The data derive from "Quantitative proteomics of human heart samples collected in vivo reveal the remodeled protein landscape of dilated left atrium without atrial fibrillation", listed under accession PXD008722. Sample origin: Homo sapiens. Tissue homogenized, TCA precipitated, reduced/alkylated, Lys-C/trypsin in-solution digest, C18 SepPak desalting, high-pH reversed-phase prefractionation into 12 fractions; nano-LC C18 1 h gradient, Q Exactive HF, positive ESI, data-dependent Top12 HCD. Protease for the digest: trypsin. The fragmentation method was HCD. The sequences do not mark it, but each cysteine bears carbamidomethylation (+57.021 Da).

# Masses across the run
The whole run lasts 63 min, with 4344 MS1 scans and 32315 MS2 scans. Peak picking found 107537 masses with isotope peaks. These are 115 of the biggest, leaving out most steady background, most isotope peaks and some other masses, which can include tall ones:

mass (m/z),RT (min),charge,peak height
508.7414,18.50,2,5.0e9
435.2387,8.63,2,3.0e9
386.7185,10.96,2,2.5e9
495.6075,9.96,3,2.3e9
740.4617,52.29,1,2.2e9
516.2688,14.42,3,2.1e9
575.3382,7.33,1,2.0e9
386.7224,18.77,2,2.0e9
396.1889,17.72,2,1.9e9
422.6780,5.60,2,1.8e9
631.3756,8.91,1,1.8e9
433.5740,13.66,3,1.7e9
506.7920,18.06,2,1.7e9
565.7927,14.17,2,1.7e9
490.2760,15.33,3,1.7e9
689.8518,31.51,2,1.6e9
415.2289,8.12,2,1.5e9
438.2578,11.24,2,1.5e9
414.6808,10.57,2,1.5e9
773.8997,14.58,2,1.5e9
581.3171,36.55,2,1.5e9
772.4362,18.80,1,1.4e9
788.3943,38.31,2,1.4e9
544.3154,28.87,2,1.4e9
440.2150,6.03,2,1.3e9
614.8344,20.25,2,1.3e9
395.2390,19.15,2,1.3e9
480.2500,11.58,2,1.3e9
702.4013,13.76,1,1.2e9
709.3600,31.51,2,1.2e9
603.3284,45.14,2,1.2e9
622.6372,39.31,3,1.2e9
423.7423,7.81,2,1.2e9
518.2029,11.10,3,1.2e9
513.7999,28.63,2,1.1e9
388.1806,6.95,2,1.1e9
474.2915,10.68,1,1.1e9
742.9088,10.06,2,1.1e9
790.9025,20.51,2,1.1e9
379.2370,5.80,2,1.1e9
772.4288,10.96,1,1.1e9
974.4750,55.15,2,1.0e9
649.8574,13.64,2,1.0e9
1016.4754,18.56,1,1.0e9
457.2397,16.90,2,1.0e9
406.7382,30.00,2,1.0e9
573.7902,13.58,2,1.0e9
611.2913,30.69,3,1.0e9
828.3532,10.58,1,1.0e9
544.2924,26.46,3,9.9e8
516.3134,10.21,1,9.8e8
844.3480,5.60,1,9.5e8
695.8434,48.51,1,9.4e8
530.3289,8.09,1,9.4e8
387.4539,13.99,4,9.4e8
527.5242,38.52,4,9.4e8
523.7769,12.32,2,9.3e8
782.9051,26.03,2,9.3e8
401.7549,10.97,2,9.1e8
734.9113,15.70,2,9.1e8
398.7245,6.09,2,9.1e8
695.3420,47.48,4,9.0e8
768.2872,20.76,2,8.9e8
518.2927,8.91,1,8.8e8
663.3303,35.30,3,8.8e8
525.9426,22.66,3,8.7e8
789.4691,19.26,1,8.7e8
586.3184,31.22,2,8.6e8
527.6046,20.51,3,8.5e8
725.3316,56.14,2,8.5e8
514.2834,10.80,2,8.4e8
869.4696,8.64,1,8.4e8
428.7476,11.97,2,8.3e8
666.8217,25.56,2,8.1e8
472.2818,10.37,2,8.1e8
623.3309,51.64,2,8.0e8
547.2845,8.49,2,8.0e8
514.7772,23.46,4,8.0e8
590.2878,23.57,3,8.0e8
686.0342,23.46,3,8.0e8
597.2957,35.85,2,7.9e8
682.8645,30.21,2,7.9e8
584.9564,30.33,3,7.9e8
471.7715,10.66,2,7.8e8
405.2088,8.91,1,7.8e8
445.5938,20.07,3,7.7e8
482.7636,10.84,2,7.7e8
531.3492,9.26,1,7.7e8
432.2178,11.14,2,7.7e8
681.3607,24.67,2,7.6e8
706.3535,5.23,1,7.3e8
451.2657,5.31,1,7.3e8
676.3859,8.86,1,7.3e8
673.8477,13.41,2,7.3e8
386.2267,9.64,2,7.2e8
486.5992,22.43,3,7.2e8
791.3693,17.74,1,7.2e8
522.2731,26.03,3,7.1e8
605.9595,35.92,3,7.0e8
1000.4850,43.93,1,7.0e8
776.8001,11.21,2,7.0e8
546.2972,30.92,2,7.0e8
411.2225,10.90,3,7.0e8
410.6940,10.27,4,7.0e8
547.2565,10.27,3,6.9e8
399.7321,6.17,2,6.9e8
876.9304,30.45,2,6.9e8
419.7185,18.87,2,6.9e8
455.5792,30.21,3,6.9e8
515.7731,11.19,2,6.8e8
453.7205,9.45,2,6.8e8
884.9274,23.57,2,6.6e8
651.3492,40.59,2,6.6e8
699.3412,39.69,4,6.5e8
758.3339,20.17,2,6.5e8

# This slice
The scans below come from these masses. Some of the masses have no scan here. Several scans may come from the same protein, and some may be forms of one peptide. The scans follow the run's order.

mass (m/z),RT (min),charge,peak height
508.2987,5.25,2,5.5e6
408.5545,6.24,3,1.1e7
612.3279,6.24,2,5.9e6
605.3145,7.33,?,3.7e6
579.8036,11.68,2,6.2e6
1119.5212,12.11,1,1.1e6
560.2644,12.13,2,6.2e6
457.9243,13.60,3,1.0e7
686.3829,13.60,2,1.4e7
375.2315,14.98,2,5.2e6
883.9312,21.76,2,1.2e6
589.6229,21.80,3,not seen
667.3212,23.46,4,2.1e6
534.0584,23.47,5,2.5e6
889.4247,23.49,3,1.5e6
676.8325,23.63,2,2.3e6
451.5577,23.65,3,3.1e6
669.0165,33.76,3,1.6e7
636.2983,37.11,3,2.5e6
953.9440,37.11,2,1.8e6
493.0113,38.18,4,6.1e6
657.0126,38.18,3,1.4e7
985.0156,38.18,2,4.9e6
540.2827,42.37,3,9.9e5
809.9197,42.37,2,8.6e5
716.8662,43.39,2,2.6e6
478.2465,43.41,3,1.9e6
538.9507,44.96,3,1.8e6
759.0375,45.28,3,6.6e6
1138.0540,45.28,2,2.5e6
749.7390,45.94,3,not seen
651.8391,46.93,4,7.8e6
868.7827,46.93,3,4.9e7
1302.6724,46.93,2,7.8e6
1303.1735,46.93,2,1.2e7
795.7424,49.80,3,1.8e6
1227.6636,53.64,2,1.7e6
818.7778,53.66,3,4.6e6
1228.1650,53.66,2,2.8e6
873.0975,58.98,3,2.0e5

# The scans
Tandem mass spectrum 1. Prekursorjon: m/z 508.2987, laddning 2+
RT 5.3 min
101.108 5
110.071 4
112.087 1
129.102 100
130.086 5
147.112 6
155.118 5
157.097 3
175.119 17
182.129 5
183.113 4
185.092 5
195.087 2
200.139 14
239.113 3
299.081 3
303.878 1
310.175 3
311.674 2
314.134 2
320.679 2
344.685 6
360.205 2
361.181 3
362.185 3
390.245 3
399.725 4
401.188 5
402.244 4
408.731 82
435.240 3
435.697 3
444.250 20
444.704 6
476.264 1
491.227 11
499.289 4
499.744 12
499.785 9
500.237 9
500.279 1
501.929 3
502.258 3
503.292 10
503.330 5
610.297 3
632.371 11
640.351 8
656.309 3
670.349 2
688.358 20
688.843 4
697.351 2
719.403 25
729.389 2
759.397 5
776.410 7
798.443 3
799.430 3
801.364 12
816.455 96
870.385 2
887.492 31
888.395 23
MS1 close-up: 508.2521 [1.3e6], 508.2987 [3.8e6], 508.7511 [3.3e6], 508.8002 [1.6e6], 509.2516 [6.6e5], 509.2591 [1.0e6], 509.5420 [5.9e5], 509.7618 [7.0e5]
Marked peaks: y1 147.112, y3 390.245, y4 503.330, y5 632.371, y6 719.403, y6(2+) 360.205, y7 816.455, y7(2+) 408.731, y8 887.492, y8(2+) 444.250, b2 200.139, b8(2+) 435.240, y1-H2O 129.102, y1-NH3 130.086, y7-H2O 798.443, y7-NH3 799.430, y7-H2O(2+) 399.725, b2-H2O 182.129, b2-NH3 183.113, a1 101.108, p-H2O(2+) 499.289, p-NH3(2+) 499.785, internal PS-CO 157.097, internal PS 185.092, internal PSE 314.134, internal PSEISR 670.349, imm R-NH3 112.087
Match: KAPSEISRK
Confidence: near certain, 99%
Source protein: Dystrophin (DMD, P11532)

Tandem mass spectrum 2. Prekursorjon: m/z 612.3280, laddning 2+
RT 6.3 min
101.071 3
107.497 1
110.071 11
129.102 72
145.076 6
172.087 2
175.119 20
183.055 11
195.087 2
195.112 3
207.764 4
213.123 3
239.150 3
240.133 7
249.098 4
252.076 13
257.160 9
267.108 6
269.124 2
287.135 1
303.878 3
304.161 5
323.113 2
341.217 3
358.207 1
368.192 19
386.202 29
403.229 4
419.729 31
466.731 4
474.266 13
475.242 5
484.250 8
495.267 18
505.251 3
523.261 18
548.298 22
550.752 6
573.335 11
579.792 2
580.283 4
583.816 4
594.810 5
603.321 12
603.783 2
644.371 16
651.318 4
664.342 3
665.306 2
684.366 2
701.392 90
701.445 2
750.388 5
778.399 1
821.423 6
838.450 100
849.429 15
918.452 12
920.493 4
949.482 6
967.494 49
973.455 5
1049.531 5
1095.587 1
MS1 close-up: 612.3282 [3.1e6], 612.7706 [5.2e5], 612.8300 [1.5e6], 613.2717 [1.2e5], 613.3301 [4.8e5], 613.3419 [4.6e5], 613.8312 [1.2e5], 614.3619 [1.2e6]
Marked peaks: y1 175.119, y2 304.161, y3 403.229, y4 474.266, y5 573.335, y6 644.371, y7 701.392, y8 838.450, y8(2+) 419.729, y9 967.494, y9(2+) 484.250, y10 1095.587, y10(2+) 548.298, y11(2+) 583.816, b3 257.160, b4 386.202, b5 523.261, b6 580.283, b7 651.318, b8 750.388, b9 821.423, b10 920.493, b11 1049.531, y2-NH3 287.135, y7-NH3 684.366, y9-H2O 949.482, y9-H2O(2+) 475.242, b3-H2O 239.150, b3-NH3 240.133, b4-H2O 368.192, b5-H2O 505.251, a2 101.071, a4 358.207, a5 495.267, p-H2O(2+) 603.321, internal HG 195.087, internal EH-H2O 249.098, internal EH 267.108, internal AVAV 341.217, imm H 110.071
Match: GAKEHGAVAVER
Confidence: near certain, 99%
Source protein: NSFL1 cofactor p47 (NSFL1C, Q9UNZ2)

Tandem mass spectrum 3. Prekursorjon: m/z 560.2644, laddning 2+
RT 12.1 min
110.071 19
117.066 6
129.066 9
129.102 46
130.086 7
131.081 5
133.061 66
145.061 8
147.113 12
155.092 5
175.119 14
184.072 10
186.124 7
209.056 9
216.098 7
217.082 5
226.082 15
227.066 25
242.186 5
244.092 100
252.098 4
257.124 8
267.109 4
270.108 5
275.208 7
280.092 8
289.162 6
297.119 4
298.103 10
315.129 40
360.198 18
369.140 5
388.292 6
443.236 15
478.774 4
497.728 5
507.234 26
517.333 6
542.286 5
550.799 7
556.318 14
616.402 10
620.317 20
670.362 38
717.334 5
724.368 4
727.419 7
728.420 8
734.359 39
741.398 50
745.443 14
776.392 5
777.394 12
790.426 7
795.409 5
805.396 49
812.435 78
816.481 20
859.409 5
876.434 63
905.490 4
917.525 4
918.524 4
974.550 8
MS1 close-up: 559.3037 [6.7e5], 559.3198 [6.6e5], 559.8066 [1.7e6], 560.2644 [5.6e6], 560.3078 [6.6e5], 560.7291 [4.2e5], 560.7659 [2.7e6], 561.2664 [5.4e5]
Marked peaks: y1 175.119, y2 289.162, y3 360.198, y4 507.234, y5 620.317, y6 734.359, y7 805.396, y8 876.434, b2 244.092, b3 315.129, y4-CH4SO 443.236, y5-CH4SO 556.318, y6-CH4SO 670.362, y6-NH3 717.334, y7-CH4SO 741.398, y8-CH4SO 812.435, y8-NH3 859.409, b2-H2O 226.082, b2-NH3 227.066, b3-H2O 297.119, b3-NH3 298.103, b4-NH3 369.140, a2 216.098, internal AAN 257.124
Match: DQAANLM[Oxidation]ANR
Confidence: near certain, 99%
Source protein: Dystrophin (DMD, P11532)
Probable second peptide in the scan: GSGTAEVELKK, 2+, precursor 559.81. Ions: b2 145.061, y1 147.113, y2 275.208, y3 388.292, y4 517.333, y5 616.402, y6 745.443, y7 816.481, y8 917.525, y9 974.550

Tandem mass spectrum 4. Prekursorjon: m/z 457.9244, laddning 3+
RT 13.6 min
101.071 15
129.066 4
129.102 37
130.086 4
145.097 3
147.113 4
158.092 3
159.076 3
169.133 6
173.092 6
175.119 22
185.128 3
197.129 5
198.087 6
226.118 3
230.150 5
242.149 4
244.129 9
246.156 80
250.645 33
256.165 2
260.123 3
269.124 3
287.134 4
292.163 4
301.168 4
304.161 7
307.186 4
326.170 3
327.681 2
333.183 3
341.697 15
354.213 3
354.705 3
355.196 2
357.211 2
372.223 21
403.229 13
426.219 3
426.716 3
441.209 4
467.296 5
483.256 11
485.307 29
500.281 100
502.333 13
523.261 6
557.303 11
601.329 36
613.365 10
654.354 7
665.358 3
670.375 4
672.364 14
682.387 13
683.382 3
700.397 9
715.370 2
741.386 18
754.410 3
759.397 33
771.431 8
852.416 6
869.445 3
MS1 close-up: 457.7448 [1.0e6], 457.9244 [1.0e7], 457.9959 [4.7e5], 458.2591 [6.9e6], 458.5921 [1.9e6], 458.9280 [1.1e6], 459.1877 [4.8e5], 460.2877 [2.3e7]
Marked peaks: y1 175.119, y2 304.161, y3 403.229, y4 500.281, y4(2+) 250.645, y5 601.329, y5(2+) 301.168, y6 672.364, y7 759.397, b2 230.150, b4 372.223, b5 485.307, b6 613.365, b6(2+) 307.186, b7 700.397, b8 771.431, y1-NH3 158.092, y2-NH3 287.134, y4-NH3 483.256, y5-H2O(2+) 292.163, y6-H2O 654.354, y6-H2O(2+) 327.681, y7-H2O 741.386, y8-H2O 869.445, b4-H2O 354.213, b4-NH3 355.196, b5-H2O 467.296, b7-H2O 682.387, b7-H2O(2+) 341.697, b8-NH3 754.410, internal TA-CO 145.097, internal SA 159.076, internal PV-CO 169.133, internal TA 173.092, internal AL 185.128, internal PV 197.129, internal TAA-H2O 226.118, internal LQ 242.149, internal TAA 244.129, internal AAL 256.165, internal SAT 260.123, internal PVE 326.170, internal TAAL 357.211, imm Q 101.071
Match: KTAALQSATPVER
Confidence: near certain, 99%
Source protein: Dystrophin (DMD, P11532)

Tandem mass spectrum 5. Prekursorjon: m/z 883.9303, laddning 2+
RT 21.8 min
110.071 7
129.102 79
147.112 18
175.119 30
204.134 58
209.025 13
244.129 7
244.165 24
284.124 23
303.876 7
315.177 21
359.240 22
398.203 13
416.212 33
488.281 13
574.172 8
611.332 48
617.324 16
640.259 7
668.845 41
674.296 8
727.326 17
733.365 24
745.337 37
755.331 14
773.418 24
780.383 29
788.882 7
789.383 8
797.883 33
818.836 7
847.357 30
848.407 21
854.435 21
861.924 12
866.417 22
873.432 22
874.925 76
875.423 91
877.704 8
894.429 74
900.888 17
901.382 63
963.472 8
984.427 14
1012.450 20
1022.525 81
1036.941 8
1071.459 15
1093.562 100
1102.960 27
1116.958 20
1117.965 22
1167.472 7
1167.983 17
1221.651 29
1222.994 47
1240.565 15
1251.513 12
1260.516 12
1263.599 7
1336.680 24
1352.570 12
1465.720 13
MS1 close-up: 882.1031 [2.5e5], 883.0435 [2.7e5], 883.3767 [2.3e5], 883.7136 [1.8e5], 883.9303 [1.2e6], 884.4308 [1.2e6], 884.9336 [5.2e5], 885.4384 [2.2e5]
Marked peaks: y1 175.119, y3 359.240, y4 488.281, y5 617.324, y6 780.383, y7 894.429, y8 1022.525, y9 1093.562, y10 1221.651, y10(2+) 611.332, y11 1336.680, y11(2+) 668.845, y12 1465.720, y12(2+) 733.365, y13(2+) 797.883, y14(2+) 848.407, b6 674.296, b7 745.337, b8 873.432, y13-H2O(2+) 788.882, y13-NH3(2+) 789.383, b3-H2O 284.124, b7-H2O 727.326, p-H2O(2+) 874.925, p-NH3(2+) 875.423, internal DK 244.129
Match: ATEEDKAKNYEEALR
Confidence: near certain, 99%
Source protein: Vacuolar protein sorting-associated protein 4A (VPS4A, Q9UN37)

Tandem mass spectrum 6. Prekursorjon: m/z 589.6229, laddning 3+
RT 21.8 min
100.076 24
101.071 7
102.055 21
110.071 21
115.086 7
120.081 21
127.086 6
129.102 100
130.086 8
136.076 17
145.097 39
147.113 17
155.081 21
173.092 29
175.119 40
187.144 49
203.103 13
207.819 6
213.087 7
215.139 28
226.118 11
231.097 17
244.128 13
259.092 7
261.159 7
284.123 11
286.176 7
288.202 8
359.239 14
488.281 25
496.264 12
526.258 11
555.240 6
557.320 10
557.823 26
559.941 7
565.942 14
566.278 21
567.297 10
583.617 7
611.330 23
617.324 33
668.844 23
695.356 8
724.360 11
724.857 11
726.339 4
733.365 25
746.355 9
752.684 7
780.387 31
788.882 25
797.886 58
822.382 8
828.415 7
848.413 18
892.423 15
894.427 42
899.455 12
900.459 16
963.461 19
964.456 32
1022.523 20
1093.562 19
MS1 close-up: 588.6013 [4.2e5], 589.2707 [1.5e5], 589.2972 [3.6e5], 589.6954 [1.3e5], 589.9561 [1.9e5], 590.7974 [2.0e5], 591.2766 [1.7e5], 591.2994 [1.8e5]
The same neutral mass as scan 5, at another charge and at about the same time. Recurring here: scan 5's y7, y8, y9, y10(2+), y11(2+), y12(2+), y13(2+) and y14(2+).
Marked peaks: y1 175.119, y2 288.202, y3 359.239, y4 488.281, y5 617.324, y6 780.387, y7 894.427, y8 1022.523, y9 1093.562, y10(2+) 611.330, y11(2+) 668.844, y12(2+) 733.365, y13(2+) 797.886, y14(2+) 848.413, y14(3+) 565.942, b2 173.092, y12-H2O(2+) 724.360, y12-NH3(2+) 724.857, y13-H2O(2+) 788.882, b2-H2O 155.081, b3-H2O 284.123, a2 145.097, p-H2O(3+) 583.617, internal TE-CO 203.103, internal TE-H2O 213.087, internal TE 231.097, internal DK 244.128, internal EE 259.092, imm E 102.055, imm Y 136.076, y14(3+) iso1 566.278
Match: ATEEDKAKNYEEALR
Confidence: near certain, 99%
Source protein: Vacuolar protein sorting-associated protein 4A (VPS4A, Q9UN37)

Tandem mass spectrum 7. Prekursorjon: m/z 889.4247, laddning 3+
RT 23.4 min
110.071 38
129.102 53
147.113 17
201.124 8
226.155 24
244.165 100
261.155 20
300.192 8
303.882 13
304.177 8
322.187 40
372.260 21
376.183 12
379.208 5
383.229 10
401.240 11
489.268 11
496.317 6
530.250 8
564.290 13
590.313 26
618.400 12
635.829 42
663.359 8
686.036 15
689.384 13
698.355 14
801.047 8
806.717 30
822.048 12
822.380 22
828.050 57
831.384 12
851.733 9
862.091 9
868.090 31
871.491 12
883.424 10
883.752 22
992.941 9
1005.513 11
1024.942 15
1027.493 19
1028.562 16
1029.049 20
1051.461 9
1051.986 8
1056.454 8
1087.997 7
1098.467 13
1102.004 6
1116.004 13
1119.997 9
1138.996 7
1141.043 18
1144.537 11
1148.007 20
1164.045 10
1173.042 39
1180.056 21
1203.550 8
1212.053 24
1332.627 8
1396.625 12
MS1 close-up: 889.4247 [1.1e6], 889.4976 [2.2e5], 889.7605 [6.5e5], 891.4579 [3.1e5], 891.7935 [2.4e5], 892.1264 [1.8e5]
Marked peaks: y1 147.113, y2 244.165, y3 372.260, y5 618.400, y10(2+) 635.829, y13(2+) 831.384, y17(2+) 1051.986, y18(2+) 1116.004, y19(2+) 1144.537, y20(2+) 1173.042, y21(3+) 828.050, y22(3+) 851.733, b3 322.187, b4 379.208, b6 564.290, b7 663.359, b10 1005.513, b13 1396.625, b18(2+) 1024.942, b19(2+) 1098.467, b20(2+) 1148.007, b21(2+) 1212.053, y1-H2O 129.102, y2-H2O 226.155, y13-H2O(2+) 822.380, y20-CH4SO(2+) 1141.043, y20-H2O(2+) 1164.045, b3-H2O 304.177, b20-H2O(2+) 1138.996, b21-NH3(2+) 1203.550, p-CH4SO(3+) 868.090, p-H2O(3+) 883.424, p-NH3(3+) 883.752, imm H 110.071
Match: LAHGGQVNLDM[Oxidation]EDHRDEDFVKPK
Confidence: near certain, 99%
Source protein: NSFL1 cofactor p47 (NSFL1C, Q9UNZ2)

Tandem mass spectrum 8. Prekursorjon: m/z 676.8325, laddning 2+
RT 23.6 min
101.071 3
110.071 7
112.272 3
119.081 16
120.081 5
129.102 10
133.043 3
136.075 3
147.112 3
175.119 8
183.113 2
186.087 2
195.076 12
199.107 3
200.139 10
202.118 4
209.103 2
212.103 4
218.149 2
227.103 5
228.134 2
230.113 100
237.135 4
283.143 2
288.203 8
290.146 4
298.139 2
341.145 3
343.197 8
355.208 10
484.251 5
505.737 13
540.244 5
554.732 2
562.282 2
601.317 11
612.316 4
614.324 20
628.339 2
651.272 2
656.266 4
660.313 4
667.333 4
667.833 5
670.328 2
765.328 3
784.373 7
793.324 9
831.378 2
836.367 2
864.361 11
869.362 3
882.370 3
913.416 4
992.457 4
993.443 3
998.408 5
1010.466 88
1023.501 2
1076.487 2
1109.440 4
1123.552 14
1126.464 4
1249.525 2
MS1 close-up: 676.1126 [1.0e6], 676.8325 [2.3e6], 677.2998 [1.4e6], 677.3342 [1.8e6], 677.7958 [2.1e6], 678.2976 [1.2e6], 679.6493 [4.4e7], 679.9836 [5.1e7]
Marked peaks: y1 147.112, y2 218.149, y3 355.208, y4 484.251, y5 670.328, y6 784.373, y7 913.416, y8 1010.466, y8(2+) 505.737, y9 1123.552, y9(2+) 562.282, b2 230.113, b3 343.197, y1-H2O 129.102, y2-H2O 200.139, y8-H2O 992.457, y8-NH3 993.443, b2-H2O 212.103, a2 202.118, p-H2O(2+) 667.833, internal PE-CO 199.107, internal HA 209.103, internal PE 227.103, internal PEN 341.145, internal PENWE 656.266, internal PENWEH 793.324, imm Q 101.071, imm H 110.071
Match: TQIPENWEHAK
Confidence: near certain, 99%
Source protein: Dystrophin (DMD, P11532)

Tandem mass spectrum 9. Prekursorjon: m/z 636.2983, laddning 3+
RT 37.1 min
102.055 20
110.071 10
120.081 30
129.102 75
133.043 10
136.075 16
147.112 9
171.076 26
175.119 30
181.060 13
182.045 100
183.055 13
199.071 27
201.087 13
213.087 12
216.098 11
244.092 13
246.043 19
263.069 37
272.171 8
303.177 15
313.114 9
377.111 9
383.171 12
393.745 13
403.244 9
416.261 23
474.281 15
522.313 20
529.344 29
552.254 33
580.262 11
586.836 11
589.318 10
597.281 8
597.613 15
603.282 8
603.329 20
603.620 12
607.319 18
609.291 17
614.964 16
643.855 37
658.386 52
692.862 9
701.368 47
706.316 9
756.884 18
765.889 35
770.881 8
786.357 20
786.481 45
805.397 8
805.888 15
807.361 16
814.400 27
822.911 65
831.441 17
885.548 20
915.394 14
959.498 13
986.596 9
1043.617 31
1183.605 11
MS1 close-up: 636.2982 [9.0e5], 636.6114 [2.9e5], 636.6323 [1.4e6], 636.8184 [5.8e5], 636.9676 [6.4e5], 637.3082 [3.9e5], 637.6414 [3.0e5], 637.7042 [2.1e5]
Marked peaks: y1 175.119, y2 303.177, y3 416.261, y4 529.344, y5 658.386, y6 786.481, y6(2+) 393.745, y7 885.548, y8 986.596, y9 1043.617, y9(2+) 522.313, y10(2+) 586.836, y11(2+) 643.855, y12(2+) 701.368, y13(2+) 765.889, y14(2+) 822.911, b2 263.069, b3 377.111, y12-NH3(2+) 692.862, y13-H2O(2+) 756.884, y14-NH3(2+) 814.400, b2-CH4SO 199.071, b3-CH4SO 313.114, p-CH4SO(3+) 614.964, internal NE-CO 216.098, internal NE 244.092, imm E 102.055
Match: DM[Oxidation]NEDNEGTVKELLQR
Confidence: near certain, 99%
Source protein: Dystrophin (DMD, P11532)

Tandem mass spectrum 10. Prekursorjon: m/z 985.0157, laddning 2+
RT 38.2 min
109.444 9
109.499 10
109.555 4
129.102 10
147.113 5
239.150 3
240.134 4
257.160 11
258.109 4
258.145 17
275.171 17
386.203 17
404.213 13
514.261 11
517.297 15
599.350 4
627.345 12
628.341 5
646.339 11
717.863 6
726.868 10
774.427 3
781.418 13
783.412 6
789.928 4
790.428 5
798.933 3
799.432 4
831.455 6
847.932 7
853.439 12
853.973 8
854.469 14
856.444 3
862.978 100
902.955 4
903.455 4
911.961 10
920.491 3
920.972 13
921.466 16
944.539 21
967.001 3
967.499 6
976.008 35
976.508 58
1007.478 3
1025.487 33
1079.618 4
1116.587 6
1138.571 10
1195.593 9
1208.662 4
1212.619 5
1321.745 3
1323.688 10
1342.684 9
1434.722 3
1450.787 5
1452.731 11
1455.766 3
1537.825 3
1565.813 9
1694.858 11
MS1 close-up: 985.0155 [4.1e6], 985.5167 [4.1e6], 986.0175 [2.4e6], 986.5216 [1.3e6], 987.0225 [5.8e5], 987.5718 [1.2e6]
Marked peaks: y1 147.113, y2 275.171, y3 404.213, y4 517.297, y5 646.339, y6 774.427, y7 831.455, y8 944.539, y10 1116.587, y12 1342.684, y13 1455.766, y15(2+) 862.978, y16(2+) 920.491, b4 514.261, b5 627.345, b7 853.439, b9 1025.487, b10 1138.571, b11 1195.593, b12 1323.688, b13 1452.731, b13(2+) 726.868, b14 1565.813, b14(2+) 783.412, b15 1694.858, b15(2+) 847.932, b16(2+) 911.961, y1-H2O 129.102, y2-H2O 257.160, y2-NH3 258.145, y3-H2O 386.203, y15-H2O(2+) 853.973, y15-NH3(2+) 854.469, b9-H2O 1007.478, b13-H2O 1434.722, b13-H2O(2+) 717.863, b16-H2O(2+) 902.955, b16-NH3(2+) 903.455, a5 599.350, a14 1537.825, p-H2O(2+) 976.008, p-NH3(2+) 976.508, internal EQ 258.109
Match: EDLRLPEGDLGKEIEQK
Confidence: near certain, 99%
Source protein: Eukaryotic translation initiation factor 5A-1 (EIF5A, P63241) (or a close relative)

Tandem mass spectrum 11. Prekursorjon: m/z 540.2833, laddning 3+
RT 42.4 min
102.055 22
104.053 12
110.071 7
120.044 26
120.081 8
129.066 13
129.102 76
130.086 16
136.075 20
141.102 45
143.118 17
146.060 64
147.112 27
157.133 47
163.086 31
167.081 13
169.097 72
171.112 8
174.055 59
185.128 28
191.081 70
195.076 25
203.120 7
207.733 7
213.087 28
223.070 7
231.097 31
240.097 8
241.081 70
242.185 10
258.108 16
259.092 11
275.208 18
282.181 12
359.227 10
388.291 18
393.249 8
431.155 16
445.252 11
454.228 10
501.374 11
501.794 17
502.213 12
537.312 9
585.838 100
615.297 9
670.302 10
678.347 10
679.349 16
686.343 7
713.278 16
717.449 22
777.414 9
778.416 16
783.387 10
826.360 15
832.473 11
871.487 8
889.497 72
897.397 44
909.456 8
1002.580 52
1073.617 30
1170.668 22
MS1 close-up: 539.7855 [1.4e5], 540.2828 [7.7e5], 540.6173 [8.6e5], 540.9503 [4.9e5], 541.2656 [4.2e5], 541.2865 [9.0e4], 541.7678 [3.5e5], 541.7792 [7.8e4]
Marked peaks: y1 147.112, y2 275.208, y3 388.291, y4 501.374, y6 717.449, y6(2+) 359.227, y7 832.473, y8 889.497, y8(2+) 445.252, y9 1002.580, y9(2+) 501.794, y10 1073.617, y10(2+) 537.312, y11 1170.668, y11(2+) 585.838, b2 259.092, y1-H2O 129.102, y1-NH3 130.086, y8-H2O 871.487, b2-H2O 241.081, b3-H2O 431.155, a1 102.055, a2 231.097, internal PAL 282.181, internal PALGD 454.228
Match: EEW[Trp->Kynurenin]PALGDSEILKK
Confidence: very likely, 90%
Source protein: Dystrophin (DMD, P11532)

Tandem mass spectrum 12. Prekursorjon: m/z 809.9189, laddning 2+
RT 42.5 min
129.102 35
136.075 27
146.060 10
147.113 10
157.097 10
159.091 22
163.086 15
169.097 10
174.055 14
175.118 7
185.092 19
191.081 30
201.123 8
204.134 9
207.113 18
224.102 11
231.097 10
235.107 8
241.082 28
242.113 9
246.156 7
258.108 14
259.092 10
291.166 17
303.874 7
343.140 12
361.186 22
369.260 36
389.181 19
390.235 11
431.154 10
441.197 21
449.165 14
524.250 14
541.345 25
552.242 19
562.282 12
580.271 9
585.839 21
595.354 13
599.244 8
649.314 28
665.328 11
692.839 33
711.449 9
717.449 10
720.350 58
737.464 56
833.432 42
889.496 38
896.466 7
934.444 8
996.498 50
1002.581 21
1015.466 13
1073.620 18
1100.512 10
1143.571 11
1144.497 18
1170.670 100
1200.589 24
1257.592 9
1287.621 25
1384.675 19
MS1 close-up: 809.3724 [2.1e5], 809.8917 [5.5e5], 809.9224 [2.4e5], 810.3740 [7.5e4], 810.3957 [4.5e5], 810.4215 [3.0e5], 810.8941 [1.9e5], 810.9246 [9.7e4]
The same neutral mass as scan 11, in a different charge state and at about the same time. Shared peaks include that scan's b2, y1, y6, y8, y9, y10, y11 and y11(2+).
Marked peaks: y1 147.113, y6 717.449, y8 889.496, y9 1002.581, y10 1073.620, y11 1170.670, y11(2+) 585.839, b2 259.092, b3 449.165, y1-H2O 129.102, b2-H2O 241.082, b3-H2O 431.154, b5-H2O 599.244, a2 231.097, imm W 159.091
Match: EEW[Trp->Kynurenin]PALGDSEILKK
Confidence: very likely, 90%
Source protein: Dystrophin (DMD, P11532)

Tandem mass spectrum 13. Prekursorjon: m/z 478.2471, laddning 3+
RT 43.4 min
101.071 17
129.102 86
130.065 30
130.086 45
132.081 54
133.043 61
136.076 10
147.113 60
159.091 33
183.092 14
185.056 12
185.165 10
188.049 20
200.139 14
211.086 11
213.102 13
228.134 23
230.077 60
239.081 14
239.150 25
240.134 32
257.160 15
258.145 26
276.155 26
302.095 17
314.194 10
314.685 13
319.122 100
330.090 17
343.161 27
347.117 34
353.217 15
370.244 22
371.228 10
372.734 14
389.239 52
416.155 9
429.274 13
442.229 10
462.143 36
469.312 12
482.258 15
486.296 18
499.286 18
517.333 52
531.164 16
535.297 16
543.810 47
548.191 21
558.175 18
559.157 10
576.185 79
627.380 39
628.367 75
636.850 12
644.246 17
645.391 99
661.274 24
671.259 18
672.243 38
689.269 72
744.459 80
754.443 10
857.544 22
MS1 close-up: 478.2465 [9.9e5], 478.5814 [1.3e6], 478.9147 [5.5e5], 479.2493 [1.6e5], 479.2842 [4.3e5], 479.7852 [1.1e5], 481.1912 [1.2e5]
Marked peaks: y1 147.113, y2 276.155, y3 389.239, y4 517.333, y5 645.391, y6 744.459, y6(2+) 372.734, y7 857.544, y7(2+) 429.274, y8(2+) 486.296, y9(2+) 543.810, y10(2+) 636.850, b2 347.117, b3 462.143, b4 576.185, b5 689.269, y1-H2O 129.102, y1-NH3 130.086, y2-H2O 258.145, y3-H2O 371.228, y5-H2O 627.380, y5-NH3 628.367, y5-H2O(2+) 314.194, y5-NH3(2+) 314.685, y9-NH3(2+) 535.297, b4-H2O 558.175, b4-NH3 559.157, b5-H2O 671.259, b5-NH3 672.243, a1 133.043, a2 319.122, a4 548.191, a5 661.274, internal NL-CO 200.139, internal NL 228.134, internal DN 230.077, internal QK 257.160, internal DNL 343.161, internal QKL 370.244, internal WDN 416.155, internal DNLV 442.229, internal LVQK 469.312, internal QKLE 499.286, imm Q 101.071, imm W 159.091
Match: CWDNLVQKLEK
Confidence: near certain, 99%
Source protein: Dystrophin (DMD, P11532)

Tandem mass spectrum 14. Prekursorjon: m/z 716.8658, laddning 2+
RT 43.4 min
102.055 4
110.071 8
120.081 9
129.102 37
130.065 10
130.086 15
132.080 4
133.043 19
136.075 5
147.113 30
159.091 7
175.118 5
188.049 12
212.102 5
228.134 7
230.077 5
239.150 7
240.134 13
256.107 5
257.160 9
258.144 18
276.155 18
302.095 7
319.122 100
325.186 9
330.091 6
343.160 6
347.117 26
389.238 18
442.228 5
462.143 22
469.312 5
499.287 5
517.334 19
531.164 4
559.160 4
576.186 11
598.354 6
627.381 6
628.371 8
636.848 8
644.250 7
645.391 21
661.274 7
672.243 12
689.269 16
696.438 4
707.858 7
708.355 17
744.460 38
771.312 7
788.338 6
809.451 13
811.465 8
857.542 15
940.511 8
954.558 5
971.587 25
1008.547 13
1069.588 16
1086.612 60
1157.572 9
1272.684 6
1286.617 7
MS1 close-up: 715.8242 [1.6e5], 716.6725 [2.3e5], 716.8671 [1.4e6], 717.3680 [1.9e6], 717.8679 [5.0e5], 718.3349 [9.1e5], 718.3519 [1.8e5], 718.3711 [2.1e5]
The same neutral mass as scan 13, at another charge and at about the same time. Recurring here: scan 13's y1, y2, y3, y4, y5, y6, y7 and y10(2+).
Marked peaks: y1 147.113, y2 276.155, y3 389.238, y4 517.334, y5 645.391, y6 744.460, y7 857.542, y8 971.587, y9 1086.612, y10 1272.684, y10(2+) 636.848, b2 347.117, b3 462.143, b4 576.186, b5 689.269, b6 788.338, b9 1157.572, b10 1286.617, y1-H2O 129.102, y1-NH3 130.086, y2-H2O 258.144, y5-H2O 627.381, y5-NH3 628.371, y8-NH3 954.558, y9-NH3 1069.588, b4-NH3 559.160, b5-NH3 672.243, b6-NH3 771.312, a1 133.043, a2 319.122, a5 661.274, p-H2O(2+) 707.858, p-NH3(2+) 708.355, internal NL 228.134, internal DN 230.077, internal QK 257.160, internal DNL 343.160, internal DNLV 442.228, internal LVQK 469.312, internal QKLE 499.287, imm E 102.055, imm W 159.091
Match: CWDNLVQKLEK
Confidence: near certain, 99%
Source protein: Dystrophin (DMD, P11532)

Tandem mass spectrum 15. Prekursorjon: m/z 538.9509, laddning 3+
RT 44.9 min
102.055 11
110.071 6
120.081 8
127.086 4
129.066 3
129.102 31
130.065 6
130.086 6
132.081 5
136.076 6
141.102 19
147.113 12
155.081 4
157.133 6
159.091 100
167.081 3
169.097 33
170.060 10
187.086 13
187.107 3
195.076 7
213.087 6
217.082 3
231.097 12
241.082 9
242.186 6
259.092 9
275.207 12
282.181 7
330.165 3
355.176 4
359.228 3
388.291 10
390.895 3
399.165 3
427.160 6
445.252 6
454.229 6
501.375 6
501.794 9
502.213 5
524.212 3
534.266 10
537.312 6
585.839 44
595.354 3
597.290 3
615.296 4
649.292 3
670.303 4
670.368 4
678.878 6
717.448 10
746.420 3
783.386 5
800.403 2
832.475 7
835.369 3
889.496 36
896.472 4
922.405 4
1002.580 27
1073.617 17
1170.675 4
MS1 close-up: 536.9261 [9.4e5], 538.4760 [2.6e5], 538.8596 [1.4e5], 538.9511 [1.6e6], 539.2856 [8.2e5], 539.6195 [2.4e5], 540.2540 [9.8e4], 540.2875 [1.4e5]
Compared with scan 12, this peptide measures about 3.99 Da lighter. Recurring here: that scan's b2, y1, y6, y8, y9, y10, y11 and y11(2+).
Marked peaks: y1 147.113, y2 275.207, y3 388.291, y4 501.375, y6 717.448, y6(2+) 359.228, y7 832.475, y8 889.496, y8(2+) 445.252, y9 1002.580, y9(2+) 501.794, y10 1073.617, y10(2+) 537.312, y11 1170.675, y11(2+) 585.839, y11(3+) 390.895, y12(2+) 678.878, b2 259.092, y1-H2O 129.102, y1-NH3 130.086, y12-NH3(2+) 670.368, b2-H2O 241.082, b3-H2O 427.160, b4-H2O 524.212, a1 102.055, a2 231.097, internal PA-CO 141.102, internal PA 169.097, internal SE 217.082, internal LK 242.186, internal PAL 282.181, internal SEI 330.165, internal WPA 355.176, internal PALGD 454.229, imm W 159.091
Match: EEWPALGDSEILKK
Confidence: near certain, 99%
Source protein: Dystrophin (DMD, P11532)

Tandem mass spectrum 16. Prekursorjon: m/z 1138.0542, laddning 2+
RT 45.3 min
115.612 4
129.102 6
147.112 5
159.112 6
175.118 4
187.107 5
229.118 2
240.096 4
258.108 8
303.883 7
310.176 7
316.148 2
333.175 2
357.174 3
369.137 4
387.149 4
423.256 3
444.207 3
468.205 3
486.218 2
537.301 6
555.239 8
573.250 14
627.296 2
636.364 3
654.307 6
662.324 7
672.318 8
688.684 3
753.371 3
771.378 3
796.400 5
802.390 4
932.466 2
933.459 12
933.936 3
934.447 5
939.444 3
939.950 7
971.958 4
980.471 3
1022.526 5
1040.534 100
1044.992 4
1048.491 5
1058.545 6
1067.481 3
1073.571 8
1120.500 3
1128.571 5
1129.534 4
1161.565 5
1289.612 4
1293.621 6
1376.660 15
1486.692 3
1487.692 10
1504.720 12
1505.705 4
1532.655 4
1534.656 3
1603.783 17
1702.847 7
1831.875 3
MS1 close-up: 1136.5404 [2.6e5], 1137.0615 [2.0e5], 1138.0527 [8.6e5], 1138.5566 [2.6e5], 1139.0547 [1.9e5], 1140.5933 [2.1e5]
Marked peaks: y1 147.112, y2 310.176, y3 423.256, y4 537.301, y5 636.364, y6 796.400, y7 933.459, y8 1048.491, y9 1161.565, y10 1289.612, y11 1376.660, y12 1504.720, y13 1603.783, y13(2+) 802.390, y14 1702.847, y15 1831.875, y16(2+) 980.471, y17(2+) 1044.992, b2 187.107, b3 316.148, b4 444.207, b5 573.250, b6 672.318, b7 771.378, y1-H2O 129.102, y12-H2O 1486.692, y12-NH3 1487.692, y16-NH3(2+) 971.958, b5-H2O 555.239, b6-H2O 654.307, b7-H2O 753.371, a2 159.112, p-NH3(2+) 1129.534, internal VE 229.118, internal EQ-H2O 240.096, internal EQ 258.108, internal VEQ 357.174, internal EQE-H2O 369.137, internal EQE 387.149, internal VEQE 486.218
Match: SVEQEVVQSQLN[Deamidated]HCVNLYK
Confidence: near certain, 98%
Source protein: Dystrophin (DMD, P11532)

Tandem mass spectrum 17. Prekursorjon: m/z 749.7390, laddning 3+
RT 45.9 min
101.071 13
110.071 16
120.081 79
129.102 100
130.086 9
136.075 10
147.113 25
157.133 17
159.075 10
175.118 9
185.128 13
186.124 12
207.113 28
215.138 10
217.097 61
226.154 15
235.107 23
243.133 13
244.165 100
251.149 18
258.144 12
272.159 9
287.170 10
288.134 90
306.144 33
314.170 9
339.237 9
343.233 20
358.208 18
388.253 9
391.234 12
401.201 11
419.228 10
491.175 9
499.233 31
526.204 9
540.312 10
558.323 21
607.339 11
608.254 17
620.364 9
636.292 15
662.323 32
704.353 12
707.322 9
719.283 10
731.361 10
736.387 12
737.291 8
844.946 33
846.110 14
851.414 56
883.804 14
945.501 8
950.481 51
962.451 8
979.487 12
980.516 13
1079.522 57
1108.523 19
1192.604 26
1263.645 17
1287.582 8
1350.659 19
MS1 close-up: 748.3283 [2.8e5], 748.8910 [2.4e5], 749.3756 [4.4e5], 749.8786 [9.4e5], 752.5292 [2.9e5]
Marked peaks: y1 147.113, y3 388.253, y6 704.353, y7 851.414, y8 979.487, y9 1108.523, y11 1350.659, y14(2+) 844.946, y17(2+) 980.516, b2 159.075, b3 287.170, b4 358.208, b6 558.323, y1-H2O 129.102, y1-NH3 130.086, y2-NH3 258.144, y8-NH3 962.451, y12-NH3(2+) 731.361, b6-H2O 540.312, internal ASI 272.159, internal PLK 339.237, imm Q 101.071, imm F 120.081
Match: TGKASIPLKELEQFNSDIQK via the M+1 peak
Confidence: near certain, 99%
Source protein: Dystrophin (DMD, P11532)

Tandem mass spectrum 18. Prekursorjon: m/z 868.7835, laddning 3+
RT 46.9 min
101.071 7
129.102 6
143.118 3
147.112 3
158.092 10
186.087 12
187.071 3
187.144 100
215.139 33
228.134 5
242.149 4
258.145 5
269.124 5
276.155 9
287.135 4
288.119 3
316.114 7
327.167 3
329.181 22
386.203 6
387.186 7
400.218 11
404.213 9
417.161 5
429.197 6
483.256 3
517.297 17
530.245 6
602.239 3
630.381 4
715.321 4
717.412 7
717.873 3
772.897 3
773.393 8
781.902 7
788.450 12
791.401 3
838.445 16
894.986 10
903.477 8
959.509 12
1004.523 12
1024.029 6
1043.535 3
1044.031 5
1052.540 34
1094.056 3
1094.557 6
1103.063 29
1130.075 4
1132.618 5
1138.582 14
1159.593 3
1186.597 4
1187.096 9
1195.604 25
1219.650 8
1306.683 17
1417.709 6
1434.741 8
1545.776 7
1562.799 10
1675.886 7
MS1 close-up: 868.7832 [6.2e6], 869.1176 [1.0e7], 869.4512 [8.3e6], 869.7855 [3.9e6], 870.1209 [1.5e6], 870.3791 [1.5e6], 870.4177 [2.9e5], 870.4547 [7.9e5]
Marked peaks: y1 147.112, y2 276.155, y3 404.213, y4 517.297, y5 630.381, y6 717.412, y7 788.450, y8 903.477, y9 1004.523, y10 1132.618, y11 1219.650, y12 1306.683, y13 1434.741, y13(2+) 717.873, y14 1562.799, y14(2+) 781.902, y15 1675.886, y15(2+) 838.445, y16(2+) 894.986, y17(2+) 959.509, y18(2+) 1024.029, y19(2+) 1052.540, y20(2+) 1103.063, y21(2+) 1138.582, y22(2+) 1195.604, b2 215.139, b3 329.181, b4 400.218, y1-H2O 129.102, y2-H2O 258.145, y3-H2O 386.203, y3-NH3 387.186, y13-NH3 1417.709, y14-NH3 1545.776, y14-H2O(2+) 772.897, y14-NH3(2+) 773.393, y19-H2O(2+) 1043.535, y19-NH3(2+) 1044.031, y20-H2O(2+) 1094.056, y20-NH3(2+) 1094.557, y21-NH3(2+) 1130.075, y22-H2O(2+) 1186.597, y22-NH3(2+) 1187.096, b5-H2O 483.256, a2 187.144, internal NA-CO 158.092, internal NA 186.087, internal GE 187.071, internal LN 228.134, internal IQ 242.149, internal NAT-H2O 269.124, internal NAT 287.135, internal TGE 288.119, internal GEE 316.114, internal TGEE 417.161, internal GEEI 429.197, imm Q 101.071
Match: TLNATGEEIIQQSSKTDASILQEK
Confidence: near certain, 99%
Source protein: Dystrophin (DMD, P11532)

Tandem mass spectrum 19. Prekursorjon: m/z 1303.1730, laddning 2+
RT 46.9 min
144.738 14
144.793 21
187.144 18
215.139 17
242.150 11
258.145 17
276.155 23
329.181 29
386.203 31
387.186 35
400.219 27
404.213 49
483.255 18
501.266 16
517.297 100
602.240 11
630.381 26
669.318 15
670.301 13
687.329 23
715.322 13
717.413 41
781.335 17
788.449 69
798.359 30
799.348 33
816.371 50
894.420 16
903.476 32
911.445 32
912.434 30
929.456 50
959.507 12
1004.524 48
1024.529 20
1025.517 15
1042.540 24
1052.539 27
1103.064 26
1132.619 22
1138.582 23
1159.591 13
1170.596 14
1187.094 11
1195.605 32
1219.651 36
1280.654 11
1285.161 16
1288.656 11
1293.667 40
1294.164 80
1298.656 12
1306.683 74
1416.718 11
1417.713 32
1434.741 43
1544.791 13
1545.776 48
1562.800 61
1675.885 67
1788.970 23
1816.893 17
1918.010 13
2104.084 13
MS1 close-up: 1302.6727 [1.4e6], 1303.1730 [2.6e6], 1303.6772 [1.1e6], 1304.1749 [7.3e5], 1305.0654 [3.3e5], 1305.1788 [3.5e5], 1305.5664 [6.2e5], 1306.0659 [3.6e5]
Marked peaks: y2 276.155, y3 404.213, y4 517.297, y5 630.381, y6 717.413, y7 788.449, y8 903.476, y9 1004.524, y10 1132.619, y11 1219.651, y12 1306.683, y13 1434.741, y14 1562.800, y15 1675.885, y16 1788.970, y17 1918.010, y17(2+) 959.507, y19 2104.084, y19(2+) 1052.539, y20(2+) 1103.064, y21(2+) 1138.582, y22(2+) 1195.605, b2 215.139, b3 329.181, b4 400.219, b5 501.266, b7 687.329, b8 816.371, b9 929.456, b10 1042.540, b11 1170.596, b12 1298.656, b17 1816.893, y2-H2O 258.145, y3-H2O 386.203, y3-NH3 387.186, y13-H2O 1416.718, y13-NH3 1417.713, y14-H2O 1544.791, y14-NH3 1545.776, y22-NH3(2+) 1187.094, b5-H2O 483.255, b7-H2O 669.318, b7-NH3 670.301, b8-H2O 798.359, b8-NH3 799.348, b9-H2O 911.445, b9-NH3 912.434, b10-H2O 1024.529, b10-NH3 1025.517, b12-H2O 1280.654, a2 187.144, p-H2O(2+) 1293.667, p-NH3(2+) 1294.164, internal IQ 242.150
Match: TLNATGEEIIQQSSKTDASILQEK via the M+1 peak
Confidence: near certain, 99%
Source protein: Dystrophin (DMD, P11532)

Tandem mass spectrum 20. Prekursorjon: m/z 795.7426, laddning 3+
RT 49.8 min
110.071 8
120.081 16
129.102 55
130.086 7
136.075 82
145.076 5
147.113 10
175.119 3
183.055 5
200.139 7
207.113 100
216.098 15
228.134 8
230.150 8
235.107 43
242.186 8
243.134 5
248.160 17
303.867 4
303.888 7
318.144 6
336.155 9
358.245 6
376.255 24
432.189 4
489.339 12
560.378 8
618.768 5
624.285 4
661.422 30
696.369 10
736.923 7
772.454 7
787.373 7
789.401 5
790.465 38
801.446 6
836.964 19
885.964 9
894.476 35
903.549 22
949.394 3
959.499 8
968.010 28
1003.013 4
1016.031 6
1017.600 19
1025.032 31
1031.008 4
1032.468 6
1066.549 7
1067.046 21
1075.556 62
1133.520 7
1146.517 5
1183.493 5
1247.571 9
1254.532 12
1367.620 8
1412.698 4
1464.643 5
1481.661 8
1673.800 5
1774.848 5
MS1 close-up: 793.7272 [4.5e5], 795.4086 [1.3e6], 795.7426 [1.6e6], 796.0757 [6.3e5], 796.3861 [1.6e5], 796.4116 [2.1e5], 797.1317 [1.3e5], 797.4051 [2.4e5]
Marked peaks: no assignments
Match: unidentified

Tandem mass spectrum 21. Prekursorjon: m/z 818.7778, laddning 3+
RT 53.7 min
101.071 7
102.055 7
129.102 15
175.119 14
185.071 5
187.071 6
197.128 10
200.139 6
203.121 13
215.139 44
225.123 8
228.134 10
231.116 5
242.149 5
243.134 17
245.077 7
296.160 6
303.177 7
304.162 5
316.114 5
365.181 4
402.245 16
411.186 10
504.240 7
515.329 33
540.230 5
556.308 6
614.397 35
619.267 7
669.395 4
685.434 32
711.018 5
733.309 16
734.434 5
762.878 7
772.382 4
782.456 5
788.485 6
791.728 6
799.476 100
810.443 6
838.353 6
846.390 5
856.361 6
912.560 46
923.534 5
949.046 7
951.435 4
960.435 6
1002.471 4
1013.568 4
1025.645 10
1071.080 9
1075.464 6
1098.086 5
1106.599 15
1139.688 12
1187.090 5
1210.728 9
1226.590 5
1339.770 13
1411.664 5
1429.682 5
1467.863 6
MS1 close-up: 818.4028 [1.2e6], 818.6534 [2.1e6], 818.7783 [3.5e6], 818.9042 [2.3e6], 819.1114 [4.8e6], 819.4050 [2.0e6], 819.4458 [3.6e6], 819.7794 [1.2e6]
Marked peaks: y1 175.119, y2 303.177, y3 402.245, y4 515.329, y5 614.397, y6 685.434, y7 799.476, y8 912.560, y9 1025.645, y10 1139.688, y11 1210.728, y12 1339.770, y13 1467.863, y13(2+) 734.434, y17(2+) 949.046, y18(2+) 1013.568, y19(2+) 1071.080, y20(2+) 1106.599, b2 243.134, b13 1429.682, y7-NH3 782.456, y20-NH3(2+) 1098.086, b2-H2O 225.123, b3-H2O 296.160, b4-H2O 411.186, b5-H2O 540.230, b8-H2O 856.361, b11-H2O 1226.590, b13-H2O 1411.664, b14-H2O(2+) 762.878, a1 102.055, a2 215.139, internal AD 187.071, internal NL-CO 200.139, internal NL 228.134, internal DE 245.077, internal ADE 316.114, imm Q 101.071
Match: ELADESQTLKEANLLNAVIVQR
Confidence: near certain, 99%
Source protein: NSFL1 cofactor p47 (NSFL1C, Q9UNZ2)
Probable second peptide in the scan: MVSLLQEKNDLQLQVQAEQDNLNDAEER, 4+, precursor 818.40. Ions: b2 231.116, y2 304.162, y4 504.240, y5 619.267, y6 733.309, y7 846.390, y8 960.435, y9 1075.464

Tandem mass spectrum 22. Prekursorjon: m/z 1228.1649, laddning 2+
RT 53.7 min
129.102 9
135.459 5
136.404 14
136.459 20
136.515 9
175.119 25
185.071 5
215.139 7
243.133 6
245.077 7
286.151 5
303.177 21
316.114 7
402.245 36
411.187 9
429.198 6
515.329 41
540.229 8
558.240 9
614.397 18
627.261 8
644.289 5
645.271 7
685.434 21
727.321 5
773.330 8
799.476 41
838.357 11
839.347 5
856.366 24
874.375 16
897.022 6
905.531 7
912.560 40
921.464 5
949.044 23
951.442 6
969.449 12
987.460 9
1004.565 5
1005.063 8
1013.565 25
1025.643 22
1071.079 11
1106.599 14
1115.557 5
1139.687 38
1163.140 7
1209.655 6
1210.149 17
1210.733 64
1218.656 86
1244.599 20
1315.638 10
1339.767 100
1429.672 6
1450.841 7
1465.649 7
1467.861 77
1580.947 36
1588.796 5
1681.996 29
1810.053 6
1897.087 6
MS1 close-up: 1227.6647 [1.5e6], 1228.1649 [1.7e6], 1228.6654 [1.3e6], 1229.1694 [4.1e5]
Marked peaks: y1 175.119, y2 303.177, y3 402.245, y4 515.329, y5 614.397, y6 685.434, y7 799.476, y8 912.560, y9 1025.643, y10 1139.687, y11 1210.733, y12 1339.767, y13 1467.861, y14 1580.947, y15 1681.996, y16 1810.053, y16(2+) 905.531, y17 1897.087, y17(2+) 949.044, y18(2+) 1013.565, y19(2+) 1071.079, y20(2+) 1106.599, y21(2+) 1163.140, b2 243.133, b4 429.198, b5 558.240, b6 645.271, b7 773.330, b8 874.375, b9 987.460, b10 1115.557, b11 1244.599, b12 1315.638, b13 1429.672, y2-NH3 286.151, y13-NH3 1450.841, y16-NH3(2+) 897.022, y18-H2O(2+) 1004.565, b4-H2O 411.187, b5-H2O 540.229, b6-H2O 627.261, b8-H2O 856.366, b9-H2O 969.449, a2 215.139, p-H2O(2+) 1218.656, internal DE 245.077, internal ADE 316.114, y18-H2O(2+) iso1 1005.063
Match: ELADESQTLKEANLLNAVIVQR via the M+1 peak
Confidence: near certain, 99%
Source protein: NSFL1 cofactor p47 (NSFL1C, Q9UNZ2)

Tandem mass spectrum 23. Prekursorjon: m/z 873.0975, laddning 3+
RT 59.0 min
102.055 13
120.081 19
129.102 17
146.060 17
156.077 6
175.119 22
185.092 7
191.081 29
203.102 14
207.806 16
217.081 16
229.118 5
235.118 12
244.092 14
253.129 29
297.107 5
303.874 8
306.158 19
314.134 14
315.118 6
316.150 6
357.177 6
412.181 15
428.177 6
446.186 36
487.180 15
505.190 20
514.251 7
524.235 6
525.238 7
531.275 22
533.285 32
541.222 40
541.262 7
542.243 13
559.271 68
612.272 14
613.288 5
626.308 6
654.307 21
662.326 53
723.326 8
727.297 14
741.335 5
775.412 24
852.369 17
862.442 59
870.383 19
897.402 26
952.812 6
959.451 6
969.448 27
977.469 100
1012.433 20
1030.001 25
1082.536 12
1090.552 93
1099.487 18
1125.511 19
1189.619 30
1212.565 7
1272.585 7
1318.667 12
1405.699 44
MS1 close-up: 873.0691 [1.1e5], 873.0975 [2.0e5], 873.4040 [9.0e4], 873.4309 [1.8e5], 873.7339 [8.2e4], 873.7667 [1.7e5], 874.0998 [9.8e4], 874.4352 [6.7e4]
Marked peaks: y1 175.119, y2 306.158, y4 533.285, y5 662.326, y6 775.412, y7 862.442, y8 977.469, y9 1090.552, y10 1189.619, y11 1318.667, y12 1405.699, y19(2+) 1030.001, b2 203.102, b4 446.186, b5 559.271, b11 1099.487, b12 1212.565, y8-H2O 959.451, b2-H2O 185.092, b3-H2O 314.134, b4-H2O 428.177, b5-H2O 541.262, b5-NH3 542.243, a5 531.275, internal SE 217.081, internal EV 229.118, internal EN 244.092, internal SEV 316.150, internal ENI 357.177, internal PGGAE 412.181, internal PGGAEE 541.222, imm E 102.055
Match: TTENIPGGAEEISEVLDSLENLMR
Confidence: near certain, 99%
Source protein: Dystrophin (DMD, P11532)

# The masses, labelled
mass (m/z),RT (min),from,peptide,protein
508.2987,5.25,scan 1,KAPSEISRK,DMD
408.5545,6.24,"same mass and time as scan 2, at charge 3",GAKEHGAVAVER,NSFL1C
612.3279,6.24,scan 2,GAKEHGAVAVER,NSFL1C
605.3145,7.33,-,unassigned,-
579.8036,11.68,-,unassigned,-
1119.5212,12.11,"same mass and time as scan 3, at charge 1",DQAANLM[Oxidation]ANR,DMD
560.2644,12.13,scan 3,DQAANLM[Oxidation]ANR,DMD
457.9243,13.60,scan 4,KTAALQSATPVER,DMD
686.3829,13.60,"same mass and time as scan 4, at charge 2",KTAALQSATPVER,DMD
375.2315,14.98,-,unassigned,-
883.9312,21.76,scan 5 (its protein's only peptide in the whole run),ATEEDKAKNYEEALR,VPS4A (rests on one peptide)
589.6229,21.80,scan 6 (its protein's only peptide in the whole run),ATEEDKAKNYEEALR,VPS4A (rests on one peptide)
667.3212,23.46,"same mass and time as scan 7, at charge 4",LAHGGQVNLDM[Oxidation]EDHRDEDFVKPK,NSFL1C
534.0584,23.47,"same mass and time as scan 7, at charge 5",LAHGGQVNLDM[Oxidation]EDHRDEDFVKPK,NSFL1C
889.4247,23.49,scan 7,LAHGGQVNLDM[Oxidation]EDHRDEDFVKPK,NSFL1C
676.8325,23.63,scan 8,TQIPENWEHAK,DMD
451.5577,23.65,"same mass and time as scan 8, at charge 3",TQIPENWEHAK,DMD
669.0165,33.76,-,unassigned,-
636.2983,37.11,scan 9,DM[Oxidation]NEDNEGTVKELLQR,DMD
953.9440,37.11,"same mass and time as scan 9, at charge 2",DM[Oxidation]NEDNEGTVKELLQR,DMD
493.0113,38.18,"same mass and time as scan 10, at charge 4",EDLRLPEGDLGKEIEQK,EIF5A (or a close relative)
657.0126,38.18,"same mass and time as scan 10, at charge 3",EDLRLPEGDLGKEIEQK,EIF5A (or a close relative)
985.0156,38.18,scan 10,EDLRLPEGDLGKEIEQK,EIF5A (or a close relative)
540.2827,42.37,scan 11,EEW[Trp->Kynurenin]PALGDSEILKK,DMD
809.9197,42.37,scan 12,EEW[Trp->Kynurenin]PALGDSEILKK,DMD
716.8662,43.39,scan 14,CWDNLVQKLEK,DMD
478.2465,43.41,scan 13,CWDNLVQKLEK,DMD
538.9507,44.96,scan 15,EEWPALGDSEILKK,DMD
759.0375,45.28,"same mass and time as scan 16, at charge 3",SVEQEVVQSQLN[Deamidated]HCVNLYK,DMD
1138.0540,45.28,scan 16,SVEQEVVQSQLN[Deamidated]HCVNLYK,DMD
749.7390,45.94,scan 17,TGKASIPLKELEQFNSDIQK via the M+1 peak,DMD
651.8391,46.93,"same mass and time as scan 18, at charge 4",TLNATGEEIIQQSSKTDASILQEK,DMD
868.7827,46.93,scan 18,TLNATGEEIIQQSSKTDASILQEK,DMD
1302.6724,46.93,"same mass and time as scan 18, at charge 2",TLNATGEEIIQQSSKTDASILQEK,DMD
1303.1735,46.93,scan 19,TLNATGEEIIQQSSKTDASILQEK via the M+1 peak,DMD
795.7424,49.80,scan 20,unassigned,-
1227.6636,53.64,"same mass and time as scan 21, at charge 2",ELADESQTLKEANLLNAVIVQR,NSFL1C
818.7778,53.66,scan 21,ELADESQTLKEANLLNAVIVQR,NSFL1C
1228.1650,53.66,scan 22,ELADESQTLKEANLLNAVIVQR via the M+1 peak,NSFL1C
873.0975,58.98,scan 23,TTENIPGGAEEISEVLDSLENLMR,DMD

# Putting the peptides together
- Scans 1, 3, 4, 8, 9, 11, 12, 13, 14, 15, 16, 17, 18, 19 and 23: 11 peptides of Dystrophin (DMD, P11532). These scans cover residues 650-660, 1009-1017, 1073-1086, 1291-1314, 1492-1510, 1736-1745, 1773-1792, 1815-1830, 2059-2071, 2130-2140 and 2161-2184 of its 3685 residues.
- Scans 2, 7, 21 and 22: 3 peptides of NSFL1 cofactor p47 (NSFL1C, Q9UNZ2). These scans cover residues 125-136, 225-247 and 347-368 of its 370 residues.